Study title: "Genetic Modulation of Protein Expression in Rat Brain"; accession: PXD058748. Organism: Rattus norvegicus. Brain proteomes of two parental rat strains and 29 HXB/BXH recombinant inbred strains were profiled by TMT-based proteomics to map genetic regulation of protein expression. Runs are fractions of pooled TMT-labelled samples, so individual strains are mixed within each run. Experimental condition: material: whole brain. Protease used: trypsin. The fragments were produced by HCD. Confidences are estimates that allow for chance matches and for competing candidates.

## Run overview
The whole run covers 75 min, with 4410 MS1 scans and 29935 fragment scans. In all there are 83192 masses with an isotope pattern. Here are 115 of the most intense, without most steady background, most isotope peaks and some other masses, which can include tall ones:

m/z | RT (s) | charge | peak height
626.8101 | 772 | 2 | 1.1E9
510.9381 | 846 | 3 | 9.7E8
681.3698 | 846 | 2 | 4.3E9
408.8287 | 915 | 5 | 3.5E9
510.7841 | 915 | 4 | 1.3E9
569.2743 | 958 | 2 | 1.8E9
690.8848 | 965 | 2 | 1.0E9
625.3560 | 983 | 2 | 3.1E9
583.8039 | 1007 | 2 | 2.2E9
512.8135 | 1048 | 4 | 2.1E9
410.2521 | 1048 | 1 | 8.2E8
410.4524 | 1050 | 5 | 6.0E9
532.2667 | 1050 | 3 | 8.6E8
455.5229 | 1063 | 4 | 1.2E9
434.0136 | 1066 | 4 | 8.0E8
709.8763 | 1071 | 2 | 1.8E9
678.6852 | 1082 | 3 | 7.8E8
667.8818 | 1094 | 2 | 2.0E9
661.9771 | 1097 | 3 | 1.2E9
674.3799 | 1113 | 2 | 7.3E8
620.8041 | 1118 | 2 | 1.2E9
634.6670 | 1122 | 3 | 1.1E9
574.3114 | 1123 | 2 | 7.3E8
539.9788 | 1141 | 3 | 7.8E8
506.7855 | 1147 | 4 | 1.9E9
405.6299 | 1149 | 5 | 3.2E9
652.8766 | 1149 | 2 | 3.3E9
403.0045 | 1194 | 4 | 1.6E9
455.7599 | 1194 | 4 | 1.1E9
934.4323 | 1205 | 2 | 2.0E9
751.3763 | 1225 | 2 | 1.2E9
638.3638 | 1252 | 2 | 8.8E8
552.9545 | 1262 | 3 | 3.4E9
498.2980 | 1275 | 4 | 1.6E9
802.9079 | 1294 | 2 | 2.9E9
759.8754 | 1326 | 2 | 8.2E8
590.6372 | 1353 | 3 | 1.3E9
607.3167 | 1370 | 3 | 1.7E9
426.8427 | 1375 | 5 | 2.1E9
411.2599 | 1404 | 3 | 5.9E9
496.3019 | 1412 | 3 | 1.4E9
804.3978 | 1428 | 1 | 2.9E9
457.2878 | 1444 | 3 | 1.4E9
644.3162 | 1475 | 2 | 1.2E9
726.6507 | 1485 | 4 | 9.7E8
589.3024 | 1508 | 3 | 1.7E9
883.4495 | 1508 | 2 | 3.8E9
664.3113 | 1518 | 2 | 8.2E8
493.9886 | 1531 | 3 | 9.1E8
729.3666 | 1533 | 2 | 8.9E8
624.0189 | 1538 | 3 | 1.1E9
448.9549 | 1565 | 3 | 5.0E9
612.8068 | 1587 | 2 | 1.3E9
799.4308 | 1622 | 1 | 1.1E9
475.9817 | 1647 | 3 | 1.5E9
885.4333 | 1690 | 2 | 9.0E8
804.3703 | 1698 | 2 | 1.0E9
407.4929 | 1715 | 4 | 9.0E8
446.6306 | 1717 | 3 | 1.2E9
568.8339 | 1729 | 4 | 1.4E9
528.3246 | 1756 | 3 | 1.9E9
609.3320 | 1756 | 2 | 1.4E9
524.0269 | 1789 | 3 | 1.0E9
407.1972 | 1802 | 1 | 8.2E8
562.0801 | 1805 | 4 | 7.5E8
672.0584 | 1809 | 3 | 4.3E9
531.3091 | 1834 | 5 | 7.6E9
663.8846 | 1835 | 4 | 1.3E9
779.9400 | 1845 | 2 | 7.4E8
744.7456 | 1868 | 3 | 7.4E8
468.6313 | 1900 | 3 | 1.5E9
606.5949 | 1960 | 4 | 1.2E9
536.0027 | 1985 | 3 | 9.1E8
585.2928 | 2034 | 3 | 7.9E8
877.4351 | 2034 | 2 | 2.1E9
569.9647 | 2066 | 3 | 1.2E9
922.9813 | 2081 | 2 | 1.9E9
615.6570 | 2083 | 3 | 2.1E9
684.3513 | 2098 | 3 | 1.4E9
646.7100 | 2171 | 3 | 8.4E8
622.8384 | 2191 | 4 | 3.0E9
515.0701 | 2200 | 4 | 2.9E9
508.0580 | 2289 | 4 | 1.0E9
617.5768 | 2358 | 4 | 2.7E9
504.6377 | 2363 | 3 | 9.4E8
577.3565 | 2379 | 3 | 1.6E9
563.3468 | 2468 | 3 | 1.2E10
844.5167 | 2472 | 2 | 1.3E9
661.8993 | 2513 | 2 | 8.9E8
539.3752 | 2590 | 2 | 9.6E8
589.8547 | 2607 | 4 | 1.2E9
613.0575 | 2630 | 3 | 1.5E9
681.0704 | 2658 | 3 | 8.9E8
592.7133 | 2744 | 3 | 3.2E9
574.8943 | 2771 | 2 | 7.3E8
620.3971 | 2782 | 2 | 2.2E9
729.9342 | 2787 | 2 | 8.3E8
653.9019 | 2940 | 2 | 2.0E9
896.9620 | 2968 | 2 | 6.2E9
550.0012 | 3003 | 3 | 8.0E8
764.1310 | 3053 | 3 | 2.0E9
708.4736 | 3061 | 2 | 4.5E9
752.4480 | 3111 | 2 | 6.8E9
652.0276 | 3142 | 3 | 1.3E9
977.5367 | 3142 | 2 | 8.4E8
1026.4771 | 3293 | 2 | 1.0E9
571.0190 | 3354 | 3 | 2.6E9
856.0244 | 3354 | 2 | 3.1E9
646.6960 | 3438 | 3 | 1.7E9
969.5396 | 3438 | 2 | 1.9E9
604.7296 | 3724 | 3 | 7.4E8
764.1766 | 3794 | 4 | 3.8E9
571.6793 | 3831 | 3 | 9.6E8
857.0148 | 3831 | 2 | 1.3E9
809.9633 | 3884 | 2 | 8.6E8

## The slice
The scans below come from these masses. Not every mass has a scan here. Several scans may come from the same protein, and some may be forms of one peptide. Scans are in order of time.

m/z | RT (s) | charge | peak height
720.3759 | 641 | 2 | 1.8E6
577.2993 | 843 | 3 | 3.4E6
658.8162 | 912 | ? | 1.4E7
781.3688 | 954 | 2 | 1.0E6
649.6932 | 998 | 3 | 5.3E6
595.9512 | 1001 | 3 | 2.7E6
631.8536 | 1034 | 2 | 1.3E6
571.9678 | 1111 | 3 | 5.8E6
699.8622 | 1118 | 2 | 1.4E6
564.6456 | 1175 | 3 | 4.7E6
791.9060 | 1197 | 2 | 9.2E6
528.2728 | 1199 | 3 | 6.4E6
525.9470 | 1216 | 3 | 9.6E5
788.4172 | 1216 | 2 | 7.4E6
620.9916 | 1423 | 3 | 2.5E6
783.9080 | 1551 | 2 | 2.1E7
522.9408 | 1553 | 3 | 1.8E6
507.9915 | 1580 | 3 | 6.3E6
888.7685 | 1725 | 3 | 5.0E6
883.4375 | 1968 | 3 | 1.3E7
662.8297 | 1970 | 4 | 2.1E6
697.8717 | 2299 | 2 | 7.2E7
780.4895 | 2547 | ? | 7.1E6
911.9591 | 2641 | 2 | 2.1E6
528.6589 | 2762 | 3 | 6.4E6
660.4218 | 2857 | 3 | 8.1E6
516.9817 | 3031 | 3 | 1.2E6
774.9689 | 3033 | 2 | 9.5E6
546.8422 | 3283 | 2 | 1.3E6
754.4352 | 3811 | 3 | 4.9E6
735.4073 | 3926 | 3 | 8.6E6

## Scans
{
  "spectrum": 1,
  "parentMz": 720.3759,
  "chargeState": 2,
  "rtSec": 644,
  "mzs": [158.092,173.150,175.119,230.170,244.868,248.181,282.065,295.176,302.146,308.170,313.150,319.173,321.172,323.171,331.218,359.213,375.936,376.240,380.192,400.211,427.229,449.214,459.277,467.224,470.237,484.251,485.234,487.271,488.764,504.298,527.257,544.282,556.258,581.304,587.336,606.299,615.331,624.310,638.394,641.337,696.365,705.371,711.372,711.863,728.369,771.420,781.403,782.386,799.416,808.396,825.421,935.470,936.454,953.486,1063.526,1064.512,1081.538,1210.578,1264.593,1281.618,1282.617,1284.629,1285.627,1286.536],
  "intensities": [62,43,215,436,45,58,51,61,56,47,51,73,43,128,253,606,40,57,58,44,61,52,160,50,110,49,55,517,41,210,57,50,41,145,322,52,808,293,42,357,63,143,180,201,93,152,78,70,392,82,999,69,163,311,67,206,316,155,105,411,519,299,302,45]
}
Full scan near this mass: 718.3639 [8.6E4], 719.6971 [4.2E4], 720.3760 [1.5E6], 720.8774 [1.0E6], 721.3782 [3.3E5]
Fragment annotation:
158.092 y_1-NH3
175.119 y_1
230.170 intact tag
302.146 y_3-NH3
313.150 internal QPS
319.173 y_3
321.172 y_7 2+
323.171 internal PGPA
331.218 a_1
359.213 b_1
380.192 internal PGPAG
459.277 a_2
467.224 internal PGPAGS
487.271 b_2
527.257 y_6-NH3
544.282 y_6
587.336 a_3
615.331 b_3
624.310 y_7-NH3
641.337 y_7
711.372 p-H2O 2+
711.863 p-NH3 2+
728.369 y_8
771.420 a_5
781.403 b_5-H2O
782.386 b_5-NH3
799.416 b_5
808.396 y_9-NH3
825.421 y_9
935.470 b_7-H2O
936.454 b_7-NH3
953.486 b_7
1063.526 y_11-H2O
1064.512 y_11-NH3
1081.538 y_11
Suggested sequence: (tmt)-EQQPSPGPAGSR, very high

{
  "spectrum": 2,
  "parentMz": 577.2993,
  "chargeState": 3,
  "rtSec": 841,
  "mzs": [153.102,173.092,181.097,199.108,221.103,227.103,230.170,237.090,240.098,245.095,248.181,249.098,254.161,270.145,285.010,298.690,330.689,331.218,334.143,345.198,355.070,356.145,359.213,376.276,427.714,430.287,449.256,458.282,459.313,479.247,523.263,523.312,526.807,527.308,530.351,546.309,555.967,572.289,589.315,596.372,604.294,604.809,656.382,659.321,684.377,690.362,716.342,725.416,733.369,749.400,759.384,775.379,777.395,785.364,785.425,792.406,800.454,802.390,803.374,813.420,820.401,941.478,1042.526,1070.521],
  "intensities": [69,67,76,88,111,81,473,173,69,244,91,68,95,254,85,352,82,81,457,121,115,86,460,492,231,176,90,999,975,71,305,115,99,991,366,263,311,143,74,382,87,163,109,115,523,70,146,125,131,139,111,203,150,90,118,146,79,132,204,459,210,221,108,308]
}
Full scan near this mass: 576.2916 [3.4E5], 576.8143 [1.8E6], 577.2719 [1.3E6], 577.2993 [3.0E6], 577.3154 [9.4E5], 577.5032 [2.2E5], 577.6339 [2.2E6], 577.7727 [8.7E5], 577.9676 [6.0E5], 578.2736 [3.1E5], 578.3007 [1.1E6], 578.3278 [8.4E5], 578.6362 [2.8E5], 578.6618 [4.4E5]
Fragment annotation:
230.170 intact tag
298.690 y_3-CH4SO 2+
330.689 y_3 2+
331.218 a_1
356.145 internal PEE
359.213 b_1
376.276 y_1
430.287 a_2
458.282 b_2
459.313 y_2-CH4SO
523.312 y_2
555.967 p-CH4SO 3+
596.372 y_3-CH4SO
604.294 b_8 2+
656.382 a_4
684.377 b_4
725.416 y_4-CH4SO
785.425 a_5
813.420 b_5
941.478 b_6
1042.526 a_7
1070.521 b_7
Suggested sequence: (tmt)-EVPEEQEHM(ox)K(tmt), very high

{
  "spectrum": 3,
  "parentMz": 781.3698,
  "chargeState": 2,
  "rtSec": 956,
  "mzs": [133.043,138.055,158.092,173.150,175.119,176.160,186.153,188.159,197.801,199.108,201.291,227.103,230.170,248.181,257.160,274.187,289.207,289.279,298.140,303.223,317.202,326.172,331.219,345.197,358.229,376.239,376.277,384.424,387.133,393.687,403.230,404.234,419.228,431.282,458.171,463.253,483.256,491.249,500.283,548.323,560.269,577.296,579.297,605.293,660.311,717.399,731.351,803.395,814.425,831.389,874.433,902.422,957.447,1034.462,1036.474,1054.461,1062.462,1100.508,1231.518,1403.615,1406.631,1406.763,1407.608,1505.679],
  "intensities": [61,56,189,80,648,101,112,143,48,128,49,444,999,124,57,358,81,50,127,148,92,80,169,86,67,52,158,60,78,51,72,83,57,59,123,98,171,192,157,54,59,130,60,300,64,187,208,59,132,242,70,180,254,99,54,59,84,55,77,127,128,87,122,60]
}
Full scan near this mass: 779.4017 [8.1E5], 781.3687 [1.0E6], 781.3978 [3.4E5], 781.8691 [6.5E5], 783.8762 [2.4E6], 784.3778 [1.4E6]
Fragment annotation:
133.043 C(cam) immonium
158.092 y_1-NH3
175.119 y_1
199.108 internal PE-CO
227.103 internal PE
230.170 intact tag
257.160 y_2-NH3
274.187 y_2
298.140 internal PEA
303.223 a_1
326.172 internal PEV
331.219 b_1
387.133 internal C(cam)PE
403.230 y_3
458.171 internal PEAC(cam)
463.253 a_2
483.256 y_4-NH3
491.249 b_2
500.283 y_4
577.296 a_3
605.293 b_3
660.311 y_5
731.351 y_6
803.395 a_5
831.389 b_5
874.433 a_6
902.422 b_6
957.447 y_8
1034.462 a_7
1054.461 y_9-NH3
1062.462 b_7
1231.518 y_10
Suggested sequence: (tmt)-TC(cam)NPEAC(cam)PEVR, very high

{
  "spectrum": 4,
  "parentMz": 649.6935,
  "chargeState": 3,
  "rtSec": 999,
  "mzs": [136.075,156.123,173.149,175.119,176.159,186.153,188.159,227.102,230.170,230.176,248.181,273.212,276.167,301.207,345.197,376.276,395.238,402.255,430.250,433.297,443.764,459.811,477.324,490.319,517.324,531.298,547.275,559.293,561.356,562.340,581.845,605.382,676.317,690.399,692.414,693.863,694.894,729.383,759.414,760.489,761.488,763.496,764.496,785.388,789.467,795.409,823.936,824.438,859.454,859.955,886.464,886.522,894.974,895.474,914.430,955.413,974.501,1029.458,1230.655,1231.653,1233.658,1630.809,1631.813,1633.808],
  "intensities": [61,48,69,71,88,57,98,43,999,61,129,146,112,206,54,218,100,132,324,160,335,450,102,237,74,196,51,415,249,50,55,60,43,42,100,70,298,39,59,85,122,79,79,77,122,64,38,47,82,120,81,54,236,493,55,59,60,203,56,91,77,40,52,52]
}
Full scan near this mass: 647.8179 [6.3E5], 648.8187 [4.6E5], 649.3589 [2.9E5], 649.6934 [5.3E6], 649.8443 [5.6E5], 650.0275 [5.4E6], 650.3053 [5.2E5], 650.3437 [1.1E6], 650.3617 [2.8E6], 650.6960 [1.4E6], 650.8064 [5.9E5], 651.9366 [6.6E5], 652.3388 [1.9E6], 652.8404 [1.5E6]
Fragment annotation:
227.102 internal EP
230.170 intact tag
273.212 a_1
301.207 b_1
376.276 y_1
402.255 a_2
430.250 b_2
433.297 y_2
459.811 y_5 2+
490.319 y_3
517.324 y_6 2+
531.298 a_3
559.293 b_3
561.356 y_4
581.845 y_7 2+
693.863 b_8 2+
694.894 y_9 2+
729.383 b_9 2+
759.414 y_10 2+
785.388 b_5
823.936 y_11 2+
824.438 y_11 2+ isotope
914.430 b_6
1029.458 b_7
Suggested sequence: (tmt)-AEEPEEDK(tmt)AGGK(tmt), very high

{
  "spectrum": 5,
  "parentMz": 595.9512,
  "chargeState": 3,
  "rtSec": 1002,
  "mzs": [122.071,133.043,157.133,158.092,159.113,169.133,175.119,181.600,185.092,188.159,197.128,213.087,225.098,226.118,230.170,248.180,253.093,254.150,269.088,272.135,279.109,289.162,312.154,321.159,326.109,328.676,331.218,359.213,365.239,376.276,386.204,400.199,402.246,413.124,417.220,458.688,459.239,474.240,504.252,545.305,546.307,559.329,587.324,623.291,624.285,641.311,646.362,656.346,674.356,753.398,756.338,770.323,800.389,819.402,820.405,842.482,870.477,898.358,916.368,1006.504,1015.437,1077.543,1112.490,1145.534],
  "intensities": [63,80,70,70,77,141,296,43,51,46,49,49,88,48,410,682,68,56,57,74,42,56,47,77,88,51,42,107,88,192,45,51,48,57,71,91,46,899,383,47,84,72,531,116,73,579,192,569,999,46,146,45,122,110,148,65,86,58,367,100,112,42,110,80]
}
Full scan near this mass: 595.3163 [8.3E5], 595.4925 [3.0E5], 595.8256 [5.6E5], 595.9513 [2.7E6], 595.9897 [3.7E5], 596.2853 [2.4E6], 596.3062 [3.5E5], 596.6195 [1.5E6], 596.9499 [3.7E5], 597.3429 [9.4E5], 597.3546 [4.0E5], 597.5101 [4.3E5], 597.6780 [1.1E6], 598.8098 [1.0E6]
Fragment annotation:
133.043 C(cam) immonium
158.092 y_1-NH3
169.133 internal PV-CO
175.119 y_1
185.092 internal SP
197.128 internal PV
225.098 internal HS
230.170 intact tag
253.093 internal DH
272.135 y_2-NH3
289.162 y_2
312.154 y_5-H2O 2+
321.159 y_5 2+
331.218 a_1
359.213 b_1
413.124 internal C(cam)DH
417.220 y_3
458.688 y_7 2+
474.240 b_2
504.252 y_4
559.329 a_3
587.324 b_3
624.285 y_5-NH3
641.311 y_5
646.362 a_4
656.346 b_4-H2O
674.356 b_4
753.398 b_5-H2O
756.338 y_6
842.482 a_6
870.477 b_6
898.358 y_7-H2O
916.368 y_7
1015.437 y_8
1112.490 y_9
1145.534 b_8
Suggested sequence: (tmt)-EDLSPVC(cam)DHSQNR, very high

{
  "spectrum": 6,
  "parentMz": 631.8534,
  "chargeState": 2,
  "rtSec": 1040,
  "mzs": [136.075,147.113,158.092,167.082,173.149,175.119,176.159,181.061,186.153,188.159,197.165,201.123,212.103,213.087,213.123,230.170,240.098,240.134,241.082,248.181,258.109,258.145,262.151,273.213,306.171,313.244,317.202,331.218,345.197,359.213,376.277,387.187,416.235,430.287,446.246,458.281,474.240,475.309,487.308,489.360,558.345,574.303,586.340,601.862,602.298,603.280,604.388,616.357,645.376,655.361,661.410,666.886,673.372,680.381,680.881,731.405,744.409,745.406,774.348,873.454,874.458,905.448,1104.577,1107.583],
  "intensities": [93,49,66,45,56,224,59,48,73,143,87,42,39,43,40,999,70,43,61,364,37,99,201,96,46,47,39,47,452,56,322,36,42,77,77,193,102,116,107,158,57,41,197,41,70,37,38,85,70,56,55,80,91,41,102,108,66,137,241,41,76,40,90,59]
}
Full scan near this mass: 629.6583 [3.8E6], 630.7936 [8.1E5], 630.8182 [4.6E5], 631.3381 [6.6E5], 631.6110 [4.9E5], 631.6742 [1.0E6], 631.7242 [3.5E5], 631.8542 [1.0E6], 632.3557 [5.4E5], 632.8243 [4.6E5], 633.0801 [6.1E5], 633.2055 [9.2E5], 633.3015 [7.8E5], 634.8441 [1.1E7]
Fragment annotation:
230.170 intact tag
317.202 a_1
345.197 b_1
376.277 y_1
446.246 a_2
474.240 b_2
489.360 y_2
574.303 a_3
602.298 b_3
604.388 y_3
661.410 y_4
774.348 b_5
Suggested sequence: (tmt)-DEQGDLK(tmt), very high

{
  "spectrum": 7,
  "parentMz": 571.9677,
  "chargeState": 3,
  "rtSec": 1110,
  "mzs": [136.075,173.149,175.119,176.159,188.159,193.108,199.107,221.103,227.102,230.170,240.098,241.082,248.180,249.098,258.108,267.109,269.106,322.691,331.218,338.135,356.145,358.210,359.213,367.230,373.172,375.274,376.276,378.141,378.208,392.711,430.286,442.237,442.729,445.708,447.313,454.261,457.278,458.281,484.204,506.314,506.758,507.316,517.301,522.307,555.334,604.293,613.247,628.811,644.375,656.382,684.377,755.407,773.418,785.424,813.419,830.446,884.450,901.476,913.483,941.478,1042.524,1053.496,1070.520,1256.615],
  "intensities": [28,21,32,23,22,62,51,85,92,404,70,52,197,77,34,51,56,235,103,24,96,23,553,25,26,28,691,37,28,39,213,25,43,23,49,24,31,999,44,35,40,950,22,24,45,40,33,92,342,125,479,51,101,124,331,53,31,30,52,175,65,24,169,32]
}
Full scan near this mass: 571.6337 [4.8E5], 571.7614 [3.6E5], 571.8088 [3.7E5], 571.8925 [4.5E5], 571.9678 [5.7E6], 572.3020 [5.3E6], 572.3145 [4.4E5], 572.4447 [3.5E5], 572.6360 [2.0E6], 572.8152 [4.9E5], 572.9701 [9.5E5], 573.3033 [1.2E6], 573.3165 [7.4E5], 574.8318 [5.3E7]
Against scan 2, this peptide measures about 15.99 Da lighter. Shared peaks include scan 2's b_1, b_2, b_4, b_5, b_6, b_7, b_8 2+ and y_1. Moved by the same mass, divided by the ion's charge: scan 2's y_2 to 507.316, y_3 2+ to 322.691.
Fragment annotation:
199.107 internal PE-CO
227.102 internal PE
230.170 intact tag
240.098 internal EQ-H2O
249.098 internal EH-H2O
258.108 internal EQ
267.109 internal EH
269.106 internal HM
322.691 y_3 2+
331.218 a_1
338.135 internal PEE-H2O
356.145 internal PEE
359.213 b_1
376.276 y_1
378.208 y_4-H2O 2+
430.286 a_2
442.237 y_5-H2O 2+
442.729 y_5-NH3 2+
458.281 b_2
484.204 internal PEEQ
506.758 y_6-H2O 2+
507.316 y_2
555.334 b_3
604.293 b_8 2+
613.247 internal PEEQE
628.811 y_8 2+
644.375 y_3
656.382 a_4
684.377 b_4
755.407 y_4-H2O
773.418 y_4
785.424 a_5
813.419 b_5
884.450 y_5-NH3
901.476 y_5
913.483 a_6
941.478 b_6
1042.524 a_7
1053.496 b_7-NH3
1070.520 b_7
1256.615 y_8
Suggested sequence: (tmt)-EVPEEQEHMK(tmt), very high

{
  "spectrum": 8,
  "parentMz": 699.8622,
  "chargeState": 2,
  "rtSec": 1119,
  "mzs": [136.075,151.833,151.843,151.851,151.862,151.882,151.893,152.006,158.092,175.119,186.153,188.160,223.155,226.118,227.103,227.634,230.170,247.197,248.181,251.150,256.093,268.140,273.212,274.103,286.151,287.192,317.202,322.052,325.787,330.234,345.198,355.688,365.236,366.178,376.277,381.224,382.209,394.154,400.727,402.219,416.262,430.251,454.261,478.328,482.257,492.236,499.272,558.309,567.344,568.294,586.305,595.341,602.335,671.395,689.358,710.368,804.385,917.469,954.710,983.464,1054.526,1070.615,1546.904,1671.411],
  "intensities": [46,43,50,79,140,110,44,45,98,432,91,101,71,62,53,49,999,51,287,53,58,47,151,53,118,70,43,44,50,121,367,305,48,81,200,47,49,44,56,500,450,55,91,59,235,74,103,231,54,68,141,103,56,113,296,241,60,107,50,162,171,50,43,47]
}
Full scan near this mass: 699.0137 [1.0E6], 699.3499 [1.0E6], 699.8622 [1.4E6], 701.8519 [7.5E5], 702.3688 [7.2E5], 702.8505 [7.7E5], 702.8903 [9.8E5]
Fragment annotation:
158.092 y_1-NH3
175.119 y_1
230.170 intact tag
256.093 internal DAS-H2O
274.103 internal DAS
286.151 y_2-NH3
317.202 a_1
345.198 b_1
366.178 internal HLD
416.262 y_3
454.261 a_2
482.257 b_2
492.236 b_7 2+
567.344 a_3
595.341 b_3
689.358 y_6
710.368 b_4
804.385 y_7
917.469 y_8
983.464 b_7
1054.526 y_9
Suggested sequence: (tmt)-DHLDASDLQR, very high

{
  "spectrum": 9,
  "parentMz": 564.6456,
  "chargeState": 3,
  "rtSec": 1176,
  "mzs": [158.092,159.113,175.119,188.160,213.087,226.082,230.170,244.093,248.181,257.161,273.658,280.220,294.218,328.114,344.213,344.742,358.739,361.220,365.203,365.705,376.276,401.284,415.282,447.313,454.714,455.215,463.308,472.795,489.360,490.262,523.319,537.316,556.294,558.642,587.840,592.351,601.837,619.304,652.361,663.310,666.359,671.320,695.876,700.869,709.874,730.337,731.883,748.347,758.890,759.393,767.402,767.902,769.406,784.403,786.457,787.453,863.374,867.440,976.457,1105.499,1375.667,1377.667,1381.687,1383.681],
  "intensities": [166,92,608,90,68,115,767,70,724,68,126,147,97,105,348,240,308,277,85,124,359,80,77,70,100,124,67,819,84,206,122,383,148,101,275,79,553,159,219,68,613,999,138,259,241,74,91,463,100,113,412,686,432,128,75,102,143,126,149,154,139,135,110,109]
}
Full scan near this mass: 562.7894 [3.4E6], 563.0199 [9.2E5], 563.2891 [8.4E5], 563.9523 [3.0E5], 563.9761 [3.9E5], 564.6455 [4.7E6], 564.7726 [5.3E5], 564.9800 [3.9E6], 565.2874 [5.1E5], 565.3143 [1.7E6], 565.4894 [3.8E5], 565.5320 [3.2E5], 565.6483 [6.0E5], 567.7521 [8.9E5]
Fragment annotation:
158.092 y_1-NH3
175.119 y_1
230.170 intact tag
257.161 y_2-NH3
294.218 b_1 2+
358.739 b_2 2+
361.220 y_3
415.282 b_3 2+
472.795 b_4 2+
490.262 y_4
537.316 b_5 2+
558.642 p-H2O 3+
601.837 b_6 2+
619.304 y_5
666.359 b_7 2+
700.869 b_8-H2O 2+
709.874 b_8 2+
730.337 y_6-H2O
748.347 y_6
863.374 y_7
976.457 y_8
1105.499 y_9
Suggested sequence: (tmt)-K(tmt)ELDEEESVR, very high

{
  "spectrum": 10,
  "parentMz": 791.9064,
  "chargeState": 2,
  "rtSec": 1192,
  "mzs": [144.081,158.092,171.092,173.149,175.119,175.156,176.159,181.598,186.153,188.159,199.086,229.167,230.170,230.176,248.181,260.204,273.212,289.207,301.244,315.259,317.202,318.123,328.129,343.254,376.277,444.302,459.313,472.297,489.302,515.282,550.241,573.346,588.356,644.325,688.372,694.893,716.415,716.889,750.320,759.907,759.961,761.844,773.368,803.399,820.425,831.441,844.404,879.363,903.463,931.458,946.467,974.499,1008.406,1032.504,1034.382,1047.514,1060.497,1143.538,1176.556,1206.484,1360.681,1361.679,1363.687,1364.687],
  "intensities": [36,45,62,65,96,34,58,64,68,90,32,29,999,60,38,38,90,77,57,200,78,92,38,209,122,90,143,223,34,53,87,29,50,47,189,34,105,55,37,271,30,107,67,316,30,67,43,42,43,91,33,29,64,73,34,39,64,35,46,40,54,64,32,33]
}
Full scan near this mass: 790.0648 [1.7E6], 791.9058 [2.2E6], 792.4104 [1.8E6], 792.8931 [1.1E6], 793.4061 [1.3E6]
Fragment annotation:
230.170 intact tag
315.259 a_1
343.254 b_1
376.277 y_1
444.302 a_2
459.313 y_2-CH4SO
472.297 b_2
573.346 b_3
588.356 y_3-CH4SO
688.372 b_4
716.415 y_4-CH4SO
759.907 p-CH4SO 2+
803.399 b_5
831.441 y_5-CH4SO
903.463 a_6
931.458 b_6
946.467 y_6-CH4SO
1032.504 a_7
1047.514 y_7-CH4SO
1060.497 b_7
1143.538 b_8-CH4SO
1176.556 y_8-CH4SO
Suggested sequence: (tmt)-LETDDQEM(ox)K(tmt), very high

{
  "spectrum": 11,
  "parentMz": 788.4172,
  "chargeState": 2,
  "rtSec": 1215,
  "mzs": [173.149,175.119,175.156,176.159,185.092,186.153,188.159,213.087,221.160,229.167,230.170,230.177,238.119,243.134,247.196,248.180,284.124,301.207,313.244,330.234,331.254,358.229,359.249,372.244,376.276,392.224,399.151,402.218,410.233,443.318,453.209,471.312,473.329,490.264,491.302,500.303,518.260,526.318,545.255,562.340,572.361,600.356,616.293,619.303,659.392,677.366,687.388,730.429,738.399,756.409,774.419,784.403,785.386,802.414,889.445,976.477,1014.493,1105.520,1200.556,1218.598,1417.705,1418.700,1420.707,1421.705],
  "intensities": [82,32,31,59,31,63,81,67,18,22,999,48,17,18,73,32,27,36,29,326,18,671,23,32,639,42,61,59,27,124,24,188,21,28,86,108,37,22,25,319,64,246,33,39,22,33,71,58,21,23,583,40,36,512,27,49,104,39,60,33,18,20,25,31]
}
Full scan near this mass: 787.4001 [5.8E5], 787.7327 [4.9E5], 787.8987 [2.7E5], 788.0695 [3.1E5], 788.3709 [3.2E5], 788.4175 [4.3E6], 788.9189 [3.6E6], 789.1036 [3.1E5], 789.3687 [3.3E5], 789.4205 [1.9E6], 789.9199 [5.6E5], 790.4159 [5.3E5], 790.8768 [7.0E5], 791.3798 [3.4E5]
Fragment annotation:
185.092 internal DP-CO
213.087 internal DP
230.170 intact tag
243.134 internal IE
284.124 internal PDA
330.234 a_1
358.229 b_1
359.249 y_1-NH3
376.276 y_1
399.151 internal DPDA
443.318 a_2
471.312 b_2
491.302 y_2
562.340 y_3
572.361 a_3
600.356 b_3
659.392 a_4
677.366 y_4
687.388 b_4
756.409 y_5-H2O
774.419 y_5
784.403 b_5-H2O
785.386 b_5-NH3
802.414 b_5
889.445 y_6
976.477 y_7
1014.493 b_7
1105.520 y_8
1200.556 b_9
1218.598 y_9
Suggested sequence: (tmt)-QIESDPDADK(tmt), very high

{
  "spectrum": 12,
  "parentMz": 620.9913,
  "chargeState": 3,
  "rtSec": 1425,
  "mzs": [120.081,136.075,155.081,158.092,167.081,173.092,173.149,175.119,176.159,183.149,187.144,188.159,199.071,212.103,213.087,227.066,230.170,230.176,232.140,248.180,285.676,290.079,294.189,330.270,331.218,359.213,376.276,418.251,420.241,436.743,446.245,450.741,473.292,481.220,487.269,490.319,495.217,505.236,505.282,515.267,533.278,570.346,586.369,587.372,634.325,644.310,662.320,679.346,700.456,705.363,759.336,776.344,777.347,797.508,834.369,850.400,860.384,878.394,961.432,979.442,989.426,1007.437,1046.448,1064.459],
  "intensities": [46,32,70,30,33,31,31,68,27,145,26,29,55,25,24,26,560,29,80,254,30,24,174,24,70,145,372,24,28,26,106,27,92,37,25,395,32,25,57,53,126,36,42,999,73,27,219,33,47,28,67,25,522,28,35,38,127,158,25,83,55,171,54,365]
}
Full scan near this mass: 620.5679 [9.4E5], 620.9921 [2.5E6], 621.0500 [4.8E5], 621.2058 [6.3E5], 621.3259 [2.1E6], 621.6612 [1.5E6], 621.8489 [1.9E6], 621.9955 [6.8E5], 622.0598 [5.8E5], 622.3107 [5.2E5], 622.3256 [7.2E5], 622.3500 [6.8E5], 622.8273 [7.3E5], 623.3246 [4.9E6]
Fragment annotation:
155.081 internal GP
212.103 internal PN
230.170 intact tag
285.676 y_3-NH3 2+
294.189 y_3 2+
331.218 a_1
359.213 b_1
376.276 y_1
418.251 a_2
446.245 b_2
473.292 y_2-NH3
490.319 y_2
505.282 a_3
515.267 b_3-H2O
533.278 b_3
570.346 y_3-NH3
587.372 y_3
634.325 a_4
644.310 b_4-H2O
662.320 b_4
700.456 y_4
759.336 b_5-H2O
777.347 b_5
797.508 y_5
850.400 a_6
860.384 b_6-H2O
878.394 b_6
979.442 a_7
989.426 b_7-H2O
1007.437 b_7
1046.448 b_8-H2O
1064.459 b_8
Suggested sequence: (tmt)-ESSEDTEGPLPNK(tmt), very high

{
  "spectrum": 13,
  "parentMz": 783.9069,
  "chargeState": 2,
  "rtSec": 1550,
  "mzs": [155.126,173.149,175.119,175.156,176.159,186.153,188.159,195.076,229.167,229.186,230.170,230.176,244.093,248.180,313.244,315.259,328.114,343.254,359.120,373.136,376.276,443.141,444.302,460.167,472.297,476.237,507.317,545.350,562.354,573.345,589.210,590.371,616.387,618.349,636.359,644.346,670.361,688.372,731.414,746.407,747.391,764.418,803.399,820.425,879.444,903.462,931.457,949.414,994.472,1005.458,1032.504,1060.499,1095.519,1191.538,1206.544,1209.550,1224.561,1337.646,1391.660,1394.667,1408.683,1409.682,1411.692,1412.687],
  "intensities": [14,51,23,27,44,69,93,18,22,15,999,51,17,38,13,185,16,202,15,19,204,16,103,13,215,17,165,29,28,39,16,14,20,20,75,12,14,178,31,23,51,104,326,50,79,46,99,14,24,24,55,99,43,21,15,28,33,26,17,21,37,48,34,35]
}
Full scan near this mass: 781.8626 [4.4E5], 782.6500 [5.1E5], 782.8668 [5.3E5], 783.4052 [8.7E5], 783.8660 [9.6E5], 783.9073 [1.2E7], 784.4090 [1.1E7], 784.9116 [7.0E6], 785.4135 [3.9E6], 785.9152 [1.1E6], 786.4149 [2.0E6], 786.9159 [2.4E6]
Relative to scan 10, the neutral mass is about 16.00 Da lighter. The peaks in common include scan 10's b_1, b_2, b_3, b_4, b_5, b_6, b_7 and y_1.
Fragment annotation:
230.170 intact tag
244.093 internal DQ
315.259 a_1
343.254 b_1
359.120 internal DDQ
373.136 internal DQE
376.276 y_1
444.302 a_2
460.167 internal TDDQ
472.297 b_2
507.317 y_2
545.350 a_3
573.345 b_3
618.349 y_3-H2O
636.359 y_3
670.361 b_4-H2O
688.372 b_4
746.407 y_4-H2O
747.391 y_4-NH3
764.418 y_4
803.399 b_5
879.444 y_5
903.462 a_6
931.457 b_6
994.472 y_6
1032.504 a_7
1060.499 b_7
1095.519 y_7
1191.538 b_8
1206.544 y_8-H2O
1224.561 y_8
Suggested sequence: (tmt)-LETDDQEMK(tmt), very high

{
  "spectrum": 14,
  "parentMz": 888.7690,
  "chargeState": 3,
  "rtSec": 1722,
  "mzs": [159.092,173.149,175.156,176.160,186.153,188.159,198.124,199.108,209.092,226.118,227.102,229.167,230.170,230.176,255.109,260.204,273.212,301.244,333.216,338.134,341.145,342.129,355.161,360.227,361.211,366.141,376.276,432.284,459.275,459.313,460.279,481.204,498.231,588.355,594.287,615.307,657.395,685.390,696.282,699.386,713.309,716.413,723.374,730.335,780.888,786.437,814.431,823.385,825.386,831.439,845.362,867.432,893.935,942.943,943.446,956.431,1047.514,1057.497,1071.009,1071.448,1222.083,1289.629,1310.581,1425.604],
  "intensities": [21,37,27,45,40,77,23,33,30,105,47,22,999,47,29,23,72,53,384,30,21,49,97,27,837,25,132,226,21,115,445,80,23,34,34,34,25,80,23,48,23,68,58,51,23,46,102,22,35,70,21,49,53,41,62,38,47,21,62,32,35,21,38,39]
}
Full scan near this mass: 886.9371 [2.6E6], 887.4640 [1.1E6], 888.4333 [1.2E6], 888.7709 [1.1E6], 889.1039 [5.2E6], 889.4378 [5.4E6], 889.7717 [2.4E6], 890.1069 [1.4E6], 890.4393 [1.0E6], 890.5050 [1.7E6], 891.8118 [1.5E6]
Fragment annotation:
198.124 internal PQ-CO
199.108 internal EP-CO
209.092 internal EP-H2O
226.118 internal PQ
227.102 internal EP
230.170 intact tag
333.216 a_1
342.129 internal PED
355.161 internal PQE
361.211 b_1
376.276 y_1
432.284 a_2
459.313 y_2-CH4SO
460.279 b_2
498.231 internal PEDR
588.355 y_3-CH4SO
657.395 a_4
685.390 b_4
696.282 internal PQEPED
716.413 y_4-CH4SO
786.437 a_5
814.431 b_5
831.439 y_5-CH4SO
867.432 p-CH4SO 3+
942.943 b_14 2+
943.446 b_14 2+ isotope
1047.514 y_7-CH4SO
Suggested sequence: (tmt)-MVPQEPEDRLETDDQEM(ox)K(tmt), high

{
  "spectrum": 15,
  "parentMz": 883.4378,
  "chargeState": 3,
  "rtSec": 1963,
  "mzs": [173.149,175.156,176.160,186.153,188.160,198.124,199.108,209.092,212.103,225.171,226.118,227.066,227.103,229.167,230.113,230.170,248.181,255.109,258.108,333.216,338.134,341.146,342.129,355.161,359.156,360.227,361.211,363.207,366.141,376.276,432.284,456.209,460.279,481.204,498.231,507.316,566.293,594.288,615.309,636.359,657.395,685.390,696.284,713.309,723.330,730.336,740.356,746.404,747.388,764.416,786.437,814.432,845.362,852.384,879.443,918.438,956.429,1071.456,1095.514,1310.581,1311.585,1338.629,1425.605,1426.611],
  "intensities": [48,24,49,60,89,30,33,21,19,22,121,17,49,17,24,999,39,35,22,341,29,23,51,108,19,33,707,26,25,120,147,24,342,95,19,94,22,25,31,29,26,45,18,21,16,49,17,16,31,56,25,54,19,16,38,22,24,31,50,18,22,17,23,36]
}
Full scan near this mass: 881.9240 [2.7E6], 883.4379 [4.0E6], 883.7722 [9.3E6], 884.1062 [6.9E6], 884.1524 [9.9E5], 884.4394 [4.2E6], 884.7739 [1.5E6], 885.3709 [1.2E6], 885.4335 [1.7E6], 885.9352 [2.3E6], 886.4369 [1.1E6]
Against scan 14, the neutral mass is about 15.99 Da lighter. Recurring here: scan 14's b_1, b_2, b_4, b_5 and y_1.
Fragment annotation:
198.124 internal PQ-CO
199.108 internal EP-CO
209.092 internal EP-H2O
226.118 internal PQ
227.103 internal EP
230.113 internal QE-CO
230.170 intact tag
258.108 internal QE
333.216 a_1
342.129 internal PED
355.161 internal PQE
361.211 b_1
376.276 y_1
432.284 a_2
460.279 b_2
498.231 internal PEDR
507.316 y_2
636.359 y_3
657.395 a_4
685.390 b_4
696.284 internal PQEPED
740.356 internal PEDRLE
746.404 y_4-H2O
764.416 y_4
786.437 a_5
814.432 b_5
879.443 y_5
1095.514 y_7
Suggested sequence: (tmt)-MVPQEPEDRLETDDQEMK(tmt), very high

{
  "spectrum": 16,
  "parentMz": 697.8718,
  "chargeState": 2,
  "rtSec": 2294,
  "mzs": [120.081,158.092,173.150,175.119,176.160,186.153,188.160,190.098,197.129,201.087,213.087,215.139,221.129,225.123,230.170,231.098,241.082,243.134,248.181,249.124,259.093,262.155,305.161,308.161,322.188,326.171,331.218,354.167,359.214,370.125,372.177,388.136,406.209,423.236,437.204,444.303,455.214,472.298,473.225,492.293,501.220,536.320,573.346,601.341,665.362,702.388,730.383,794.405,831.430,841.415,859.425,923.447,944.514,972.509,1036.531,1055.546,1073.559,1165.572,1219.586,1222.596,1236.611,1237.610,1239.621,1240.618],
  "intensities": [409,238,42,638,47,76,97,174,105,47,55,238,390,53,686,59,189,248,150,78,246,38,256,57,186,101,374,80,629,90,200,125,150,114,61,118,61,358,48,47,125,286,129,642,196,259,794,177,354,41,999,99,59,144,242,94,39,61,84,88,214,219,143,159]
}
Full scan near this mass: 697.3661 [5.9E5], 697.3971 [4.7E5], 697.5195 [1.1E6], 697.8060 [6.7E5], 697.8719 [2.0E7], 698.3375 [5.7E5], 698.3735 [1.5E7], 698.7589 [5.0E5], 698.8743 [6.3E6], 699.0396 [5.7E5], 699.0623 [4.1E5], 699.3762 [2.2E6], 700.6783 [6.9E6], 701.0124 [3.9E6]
Fragment annotation:
120.081 F immonium
158.092 y_1-NH3
175.119 y_1
197.129 internal IT-H2O
215.139 internal IT
221.129 internal TF-CO
225.123 internal LE-H2O
230.170 intact tag
231.098 internal EE-CO
241.082 internal EE-H2O
243.134 internal LE
249.124 internal TF
259.093 internal EE
305.161 y_2-NH3
322.188 y_2
331.218 a_1
354.167 internal LEE-H2O
359.214 b_1
370.125 internal EEE-H2O
372.177 internal LEE
388.136 internal EEE
406.209 y_3-NH3
423.236 y_3
444.303 a_2
472.298 b_2
473.225 internal EEIT
501.220 internal LEEE
536.320 y_4
573.346 a_3
601.341 b_3
665.362 y_5
702.388 a_4
730.383 b_4
794.405 y_6
831.430 a_5
841.415 b_5-H2O
859.425 b_5
923.447 y_7
944.514 a_6
972.509 b_6
1036.531 y_8
1055.546 b_7-H2O
1073.559 b_7
Suggested sequence: (tmt)-ELEEEITFR, very high

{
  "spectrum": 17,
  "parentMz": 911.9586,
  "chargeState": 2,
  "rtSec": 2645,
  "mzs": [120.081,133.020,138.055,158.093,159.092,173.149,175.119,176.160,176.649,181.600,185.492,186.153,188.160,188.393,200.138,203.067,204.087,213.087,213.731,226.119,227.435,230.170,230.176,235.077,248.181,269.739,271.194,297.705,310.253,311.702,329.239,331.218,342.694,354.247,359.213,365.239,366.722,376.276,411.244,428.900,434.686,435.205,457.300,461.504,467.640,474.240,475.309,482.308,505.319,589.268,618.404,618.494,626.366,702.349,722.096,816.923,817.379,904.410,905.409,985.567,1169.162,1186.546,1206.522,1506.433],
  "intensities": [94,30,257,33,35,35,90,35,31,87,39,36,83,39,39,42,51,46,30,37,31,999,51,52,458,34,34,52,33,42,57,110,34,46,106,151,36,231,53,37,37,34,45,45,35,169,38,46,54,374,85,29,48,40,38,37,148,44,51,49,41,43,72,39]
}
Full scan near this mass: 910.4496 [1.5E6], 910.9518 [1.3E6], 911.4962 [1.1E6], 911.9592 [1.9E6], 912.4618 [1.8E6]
Fragment annotation:
159.092 W immonium
230.170 intact tag
331.218 a_1
359.213 b_1
376.276 y_1
474.240 b_2
505.319 y_2
589.268 b_3
618.404 y_3
702.349 b_4
817.379 b_5
904.410 b_6
905.409 b_6 isotope
Suggested sequence: (tmt)-EDDLDSWDLEK(tmt), very high

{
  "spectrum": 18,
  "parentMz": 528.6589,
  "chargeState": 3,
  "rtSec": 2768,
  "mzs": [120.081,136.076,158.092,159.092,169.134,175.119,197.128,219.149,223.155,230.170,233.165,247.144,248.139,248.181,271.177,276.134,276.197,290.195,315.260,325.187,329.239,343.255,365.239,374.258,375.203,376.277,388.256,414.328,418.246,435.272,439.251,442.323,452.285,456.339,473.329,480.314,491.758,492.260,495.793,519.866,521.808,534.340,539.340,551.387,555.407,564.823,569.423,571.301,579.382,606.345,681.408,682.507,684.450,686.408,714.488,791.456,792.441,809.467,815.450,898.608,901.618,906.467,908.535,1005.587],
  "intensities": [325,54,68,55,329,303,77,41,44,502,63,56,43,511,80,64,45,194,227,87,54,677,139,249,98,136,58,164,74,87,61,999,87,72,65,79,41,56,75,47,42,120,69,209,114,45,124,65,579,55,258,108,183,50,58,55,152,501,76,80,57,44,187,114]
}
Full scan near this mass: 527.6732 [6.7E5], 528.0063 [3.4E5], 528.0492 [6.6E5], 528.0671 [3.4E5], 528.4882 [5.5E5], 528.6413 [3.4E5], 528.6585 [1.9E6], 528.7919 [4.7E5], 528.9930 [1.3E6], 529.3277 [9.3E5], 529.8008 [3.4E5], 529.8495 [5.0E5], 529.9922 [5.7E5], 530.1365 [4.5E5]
Fragment annotation:
120.081 F immonium
158.092 y_1-NH3
169.134 internal PV-CO
175.119 y_1
197.128 internal PV
219.149 internal FV-CO
230.170 intact tag
247.144 internal FV
248.139 internal QF-CO
271.177 y_2-NH3
276.134 internal QF
290.195 b_3 2+
315.260 a_1
325.187 internal PVQ
343.255 b_1
375.203 internal VQF
388.256 b_5 2+
414.328 a_2
418.246 y_3-NH3
435.272 y_3
442.323 b_2
452.285 b_6 2+
534.340 y_4
551.387 a_3
579.382 b_3
681.408 y_5
792.441 y_6-NH3
809.467 y_6
908.535 y_7
1005.587 y_8
Suggested sequence: (tmt)-LVHPVQFVFLR, very high

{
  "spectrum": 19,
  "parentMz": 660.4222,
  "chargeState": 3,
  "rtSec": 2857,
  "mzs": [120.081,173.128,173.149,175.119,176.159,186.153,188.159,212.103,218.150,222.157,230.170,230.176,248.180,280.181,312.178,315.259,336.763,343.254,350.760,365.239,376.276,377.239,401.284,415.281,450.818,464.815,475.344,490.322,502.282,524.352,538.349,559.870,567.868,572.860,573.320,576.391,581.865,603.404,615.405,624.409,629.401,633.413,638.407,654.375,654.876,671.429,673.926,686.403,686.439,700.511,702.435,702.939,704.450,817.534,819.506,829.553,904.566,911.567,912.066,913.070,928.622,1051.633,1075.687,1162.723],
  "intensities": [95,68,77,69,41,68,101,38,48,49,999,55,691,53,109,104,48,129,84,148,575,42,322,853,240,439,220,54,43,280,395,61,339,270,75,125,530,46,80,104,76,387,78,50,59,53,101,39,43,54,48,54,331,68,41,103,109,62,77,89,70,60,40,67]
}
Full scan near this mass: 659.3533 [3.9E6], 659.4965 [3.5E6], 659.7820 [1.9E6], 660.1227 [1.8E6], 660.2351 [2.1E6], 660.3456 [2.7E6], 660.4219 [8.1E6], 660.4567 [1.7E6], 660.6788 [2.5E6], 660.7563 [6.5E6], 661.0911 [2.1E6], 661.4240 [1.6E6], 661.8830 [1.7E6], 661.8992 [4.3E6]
Fragment annotation:
120.081 F immonium
230.170 intact tag
315.259 a_1
343.254 b_1
350.760 b_2 2+
376.276 y_1
415.281 b_3 2+
464.815 b_4 2+
475.344 y_2
538.349 b_5 2+
572.860 b_6-H2O 2+
576.391 y_3
581.865 b_6 2+
615.405 y_4-H2O
629.401 b_7-H2O 2+
633.413 y_4
638.407 b_7 2+
673.926 b_8 2+
686.439 y_5-H2O
700.511 b_2
702.435 b_9 2+
702.939 b_9 2+ isotope
704.450 y_5
817.534 y_6
829.553 b_3
904.566 y_7
928.622 b_4
1051.633 y_8
1075.687 b_5
1162.723 b_6
Suggested sequence: (tmt)-LK(tmt)EVFSIAGTVK(tmt), very high

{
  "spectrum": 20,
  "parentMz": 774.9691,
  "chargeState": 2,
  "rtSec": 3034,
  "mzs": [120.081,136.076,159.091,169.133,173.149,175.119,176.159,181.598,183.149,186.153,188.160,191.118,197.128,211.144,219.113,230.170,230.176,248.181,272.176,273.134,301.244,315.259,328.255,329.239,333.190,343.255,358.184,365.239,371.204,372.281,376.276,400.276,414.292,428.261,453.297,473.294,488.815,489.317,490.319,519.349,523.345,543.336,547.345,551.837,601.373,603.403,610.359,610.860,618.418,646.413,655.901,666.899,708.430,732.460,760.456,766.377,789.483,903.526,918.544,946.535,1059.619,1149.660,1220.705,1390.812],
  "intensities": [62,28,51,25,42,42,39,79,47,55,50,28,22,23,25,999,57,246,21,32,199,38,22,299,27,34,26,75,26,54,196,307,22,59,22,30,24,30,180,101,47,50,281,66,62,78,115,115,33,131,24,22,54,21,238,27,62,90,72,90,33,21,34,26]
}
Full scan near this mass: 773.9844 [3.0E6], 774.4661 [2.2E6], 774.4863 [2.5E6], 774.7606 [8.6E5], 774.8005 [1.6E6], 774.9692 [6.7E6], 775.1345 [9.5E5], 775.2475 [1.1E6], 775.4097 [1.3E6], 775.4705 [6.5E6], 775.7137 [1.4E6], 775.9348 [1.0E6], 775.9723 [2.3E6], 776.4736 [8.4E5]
Fragment annotation:
120.081 F immonium
159.091 W immonium
191.118 internal AF-CO
219.113 internal AF
230.170 intact tag
301.244 a_1
329.239 b_1
372.281 a_2
376.276 y_1
400.276 b_2
473.294 y_2-NH3
490.319 y_2
519.349 a_3
547.345 b_3
603.403 y_3
610.860 y_8 2+
618.418 a_4
646.413 b_4
732.460 a_5
760.456 b_5
789.483 y_4
903.526 y_5
918.544 a_6
946.535 b_6
1059.619 b_7
1149.660 y_7
1220.705 y_8
Suggested sequence: (tmt)-VAFVNWINK(tmt), very high

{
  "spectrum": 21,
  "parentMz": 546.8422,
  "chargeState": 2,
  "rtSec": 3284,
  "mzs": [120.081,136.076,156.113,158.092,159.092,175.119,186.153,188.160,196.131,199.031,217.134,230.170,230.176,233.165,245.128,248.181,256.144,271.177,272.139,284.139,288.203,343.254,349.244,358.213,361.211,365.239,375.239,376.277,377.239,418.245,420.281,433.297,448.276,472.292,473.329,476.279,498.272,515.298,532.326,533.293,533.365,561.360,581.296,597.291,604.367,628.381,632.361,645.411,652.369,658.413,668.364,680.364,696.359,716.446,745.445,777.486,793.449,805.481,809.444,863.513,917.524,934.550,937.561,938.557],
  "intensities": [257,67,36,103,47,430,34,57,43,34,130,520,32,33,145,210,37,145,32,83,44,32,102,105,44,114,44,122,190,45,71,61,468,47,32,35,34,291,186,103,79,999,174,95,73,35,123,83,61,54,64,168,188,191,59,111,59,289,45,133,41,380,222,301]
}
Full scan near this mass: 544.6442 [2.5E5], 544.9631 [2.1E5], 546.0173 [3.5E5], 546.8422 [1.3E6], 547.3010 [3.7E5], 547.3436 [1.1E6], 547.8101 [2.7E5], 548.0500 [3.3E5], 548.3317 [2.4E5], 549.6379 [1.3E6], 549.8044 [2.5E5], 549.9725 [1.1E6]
Fragment annotation:
120.081 F immonium
158.092 y_1-NH3
175.119 y_1
217.134 internal PF-CO
230.170 intact tag
245.128 internal PF
271.177 y_2-NH3
288.203 y_2
349.244 a_1
358.213 internal LPF
377.239 b_1
418.245 y_3-NH3
420.281 a_2
448.276 b_2
515.298 y_4-NH3
532.326 y_4
533.365 a_3
561.360 b_3
628.381 y_5-NH3
645.411 y_5
658.413 b_4
716.446 y_6
777.486 a_5
805.481 b_5
Suggested sequence: (tmt)-FALPFLR, very high

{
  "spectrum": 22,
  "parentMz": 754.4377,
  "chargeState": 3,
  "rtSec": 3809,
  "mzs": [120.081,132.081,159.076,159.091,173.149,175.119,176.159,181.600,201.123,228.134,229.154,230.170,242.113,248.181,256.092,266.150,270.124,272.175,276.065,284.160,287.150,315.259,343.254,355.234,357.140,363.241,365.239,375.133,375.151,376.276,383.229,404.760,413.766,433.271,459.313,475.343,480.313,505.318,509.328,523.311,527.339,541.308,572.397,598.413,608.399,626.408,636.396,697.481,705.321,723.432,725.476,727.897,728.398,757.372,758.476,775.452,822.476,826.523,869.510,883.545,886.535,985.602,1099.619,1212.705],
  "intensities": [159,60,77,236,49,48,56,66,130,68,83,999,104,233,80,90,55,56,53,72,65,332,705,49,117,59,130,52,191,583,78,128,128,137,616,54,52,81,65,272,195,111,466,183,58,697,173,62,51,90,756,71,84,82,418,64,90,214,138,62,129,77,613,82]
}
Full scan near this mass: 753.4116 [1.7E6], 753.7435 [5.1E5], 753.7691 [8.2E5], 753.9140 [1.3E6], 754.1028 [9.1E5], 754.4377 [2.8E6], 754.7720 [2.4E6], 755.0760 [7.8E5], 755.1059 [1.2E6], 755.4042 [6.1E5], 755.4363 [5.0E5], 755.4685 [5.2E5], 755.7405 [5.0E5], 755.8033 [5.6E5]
Fragment annotation:
159.076 internal TG
159.091 W immonium
201.123 internal VT
228.134 internal VQ
230.170 intact tag
266.150 internal PSV-H2O
284.160 internal PSV
315.259 a_1
343.254 b_1
375.151 internal TGTD
376.276 y_1
383.229 internal PSVV
459.313 y_2-CH4SO
509.328 b_3-H2O
523.311 y_2
527.339 b_3
572.397 y_3-CH4SO
598.413 a_4
608.399 b_4-H2O
626.408 b_4
636.396 y_3
697.481 a_5
725.476 b_5
758.476 y_4-CH4SO
822.476 y_4
826.523 b_6
883.545 b_7
886.535 y_5-CH4SO
985.602 y_6-CH4SO
1099.619 b_9
1212.705 b_10
Suggested sequence: (tmt)-IPSVVTGTDIVQWLM(ox)K(tmt), very high

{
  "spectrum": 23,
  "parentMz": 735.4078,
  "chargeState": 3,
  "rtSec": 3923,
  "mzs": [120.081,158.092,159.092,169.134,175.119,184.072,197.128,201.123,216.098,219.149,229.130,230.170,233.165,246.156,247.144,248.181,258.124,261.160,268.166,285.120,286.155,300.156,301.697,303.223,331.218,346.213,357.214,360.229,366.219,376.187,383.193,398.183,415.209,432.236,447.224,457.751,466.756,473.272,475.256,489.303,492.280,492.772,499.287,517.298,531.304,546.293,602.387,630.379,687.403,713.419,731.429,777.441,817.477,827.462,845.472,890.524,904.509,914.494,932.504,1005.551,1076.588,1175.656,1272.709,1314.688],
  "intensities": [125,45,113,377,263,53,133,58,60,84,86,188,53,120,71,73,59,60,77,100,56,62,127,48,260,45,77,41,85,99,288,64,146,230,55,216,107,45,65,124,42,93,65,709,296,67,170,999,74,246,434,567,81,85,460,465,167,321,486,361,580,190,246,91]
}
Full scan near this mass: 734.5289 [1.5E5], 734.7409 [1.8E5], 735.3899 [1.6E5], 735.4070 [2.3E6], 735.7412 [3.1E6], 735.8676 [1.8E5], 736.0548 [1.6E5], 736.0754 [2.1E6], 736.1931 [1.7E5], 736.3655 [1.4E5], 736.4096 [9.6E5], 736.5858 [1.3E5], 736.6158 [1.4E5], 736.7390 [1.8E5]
Fragment annotation:
120.081 F immonium
158.092 y_1-NH3
159.092 W immonium
169.134 internal PV-CO
175.119 y_1
197.128 internal PV
216.098 internal TN
219.149 internal FV-CO
229.130 y_2-NH3
230.170 intact tag
233.165 internal LF-CO
246.156 y_2
247.144 internal FV
258.124 internal WA
261.160 internal LF
268.166 internal PVA
286.155 internal VW
300.156 internal ADL
303.223 a_1
331.218 b_1
346.213 internal FVV
360.229 internal LFV
376.187 internal DLF
383.193 internal PVAD
415.209 y_3-NH3
432.236 y_3
447.224 internal ADLF
475.256 internal DLFV
489.303 a_2
499.287 b_2-H2O
517.298 b_2
531.304 y_4
602.387 a_3
630.379 b_3
713.419 b_4-H2O
731.429 b_4
777.441 y_6
817.477 a_5
827.462 b_5-H2O
845.472 b_5
890.524 y_7
904.509 a_6
914.494 b_6-H2O
932.504 b_6
1005.551 y_8
1076.588 y_9
1175.656 y_10
1272.709 y_11
1314.688 b_10
Suggested sequence: (tmt)-TWITNSPVADLFVVWAR, very high

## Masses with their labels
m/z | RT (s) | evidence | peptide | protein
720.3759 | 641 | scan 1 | (tmt)-EQQPSPGPAGSR | Plch2
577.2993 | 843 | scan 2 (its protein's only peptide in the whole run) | (tmt)-EVPEEQEHM(ox)K(tmt) | Agpat5 (rests on one peptide)
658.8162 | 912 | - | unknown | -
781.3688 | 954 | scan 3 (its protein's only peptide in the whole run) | (tmt)-TC(cam)NPEAC(cam)PEVR | Sema5b (rests on one peptide)
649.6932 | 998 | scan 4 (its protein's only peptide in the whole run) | (tmt)-AEEPEEDK(tmt)AGGK(tmt) | Fam114a1 (rests on one peptide)
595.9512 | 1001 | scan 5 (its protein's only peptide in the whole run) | (tmt)-EDLSPVC(cam)DHSQNR | Protein tyrosine phosphatase non-receptor type 2A (Q8K5A0) (rests on one peptide)
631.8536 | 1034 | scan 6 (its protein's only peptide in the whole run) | (tmt)-DEQGDLK(tmt) | Zmym4 (rests on one peptide)
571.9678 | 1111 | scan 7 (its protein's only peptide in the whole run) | (tmt)-EVPEEQEHMK(tmt) | Agpat5 (rests on one peptide)
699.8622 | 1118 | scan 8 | (tmt)-DHLDASDLQR | Plch2
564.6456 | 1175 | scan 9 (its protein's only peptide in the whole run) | (tmt)-K(tmt)ELDEEESVR | Kifbp (rests on one peptide)
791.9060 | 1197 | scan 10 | (tmt)-LETDDQEM(ox)K(tmt) | Camk4
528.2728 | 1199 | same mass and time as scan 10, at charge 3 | (tmt)-LETDDQEM(ox)K(tmt) | Camk4
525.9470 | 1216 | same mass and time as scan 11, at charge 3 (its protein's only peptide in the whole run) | (tmt)-QIESDPDADK(tmt) | Ehbp1 (rests on one peptide)
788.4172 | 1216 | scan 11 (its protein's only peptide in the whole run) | (tmt)-QIESDPDADK(tmt) | Ehbp1 (rests on one peptide)
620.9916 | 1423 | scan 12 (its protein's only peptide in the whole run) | (tmt)-ESSEDTEGPLPNK(tmt) | Son (rests on one peptide)
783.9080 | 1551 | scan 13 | (tmt)-LETDDQEMK(tmt) | Camk4
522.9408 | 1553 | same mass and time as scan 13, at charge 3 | (tmt)-LETDDQEMK(tmt) | Camk4
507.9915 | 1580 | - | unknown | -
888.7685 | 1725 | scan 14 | (tmt)-MVPQEPEDRLETDDQEM(ox)K(tmt) | Camk4
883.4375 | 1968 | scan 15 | (tmt)-MVPQEPEDRLETDDQEMK(tmt) | Camk4
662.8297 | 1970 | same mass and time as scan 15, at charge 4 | (tmt)-MVPQEPEDRLETDDQEMK(tmt) | Camk4
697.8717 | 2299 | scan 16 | (tmt)-ELEEEITFR | Rock2
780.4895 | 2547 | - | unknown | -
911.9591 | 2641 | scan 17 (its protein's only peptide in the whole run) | (tmt)-EDDLDSWDLEK(tmt) | C2cd2 (rests on one peptide)
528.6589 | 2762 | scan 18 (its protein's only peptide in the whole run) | (tmt)-LVHPVQFVFLR | Alg11 (rests on one peptide)
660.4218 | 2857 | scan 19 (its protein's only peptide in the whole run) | (tmt)-LK(tmt)EVFSIAGTVK(tmt) | Myef2 (rests on one peptide)
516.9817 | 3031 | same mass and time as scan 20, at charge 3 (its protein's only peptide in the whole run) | (tmt)-VAFVNWINK(tmt) | Pls1 (rests on one peptide)
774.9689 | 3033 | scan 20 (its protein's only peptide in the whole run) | (tmt)-VAFVNWINK(tmt) | Pls1 (rests on one peptide)
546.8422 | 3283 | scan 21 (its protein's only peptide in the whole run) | (tmt)-FALPFLR | B4galnt1 (rests on one peptide)
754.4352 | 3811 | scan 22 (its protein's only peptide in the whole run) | (tmt)-IPSVVTGTDIVQWLM(ox)K(tmt) | Rgs6 (rests on one peptide)
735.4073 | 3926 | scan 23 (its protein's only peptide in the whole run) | (tmt)-TWITNSPVADLFVVWAR | Gcdh (rests on one peptide)

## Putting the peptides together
- Scans 1 and 8: 2 peptides of Phosphoinositide phospholipase C (Plch2, A0A8I6GE85). These scans cover residues 335-344 and 1126-1137 of its 1243 residues.
- Scans 10, 13, 14 and 15: 2 peptides of Calcium/calmodulin-dependent protein kinase type IV (Camk4, P13234). These scans cover residues 417-434 of its 474 residues.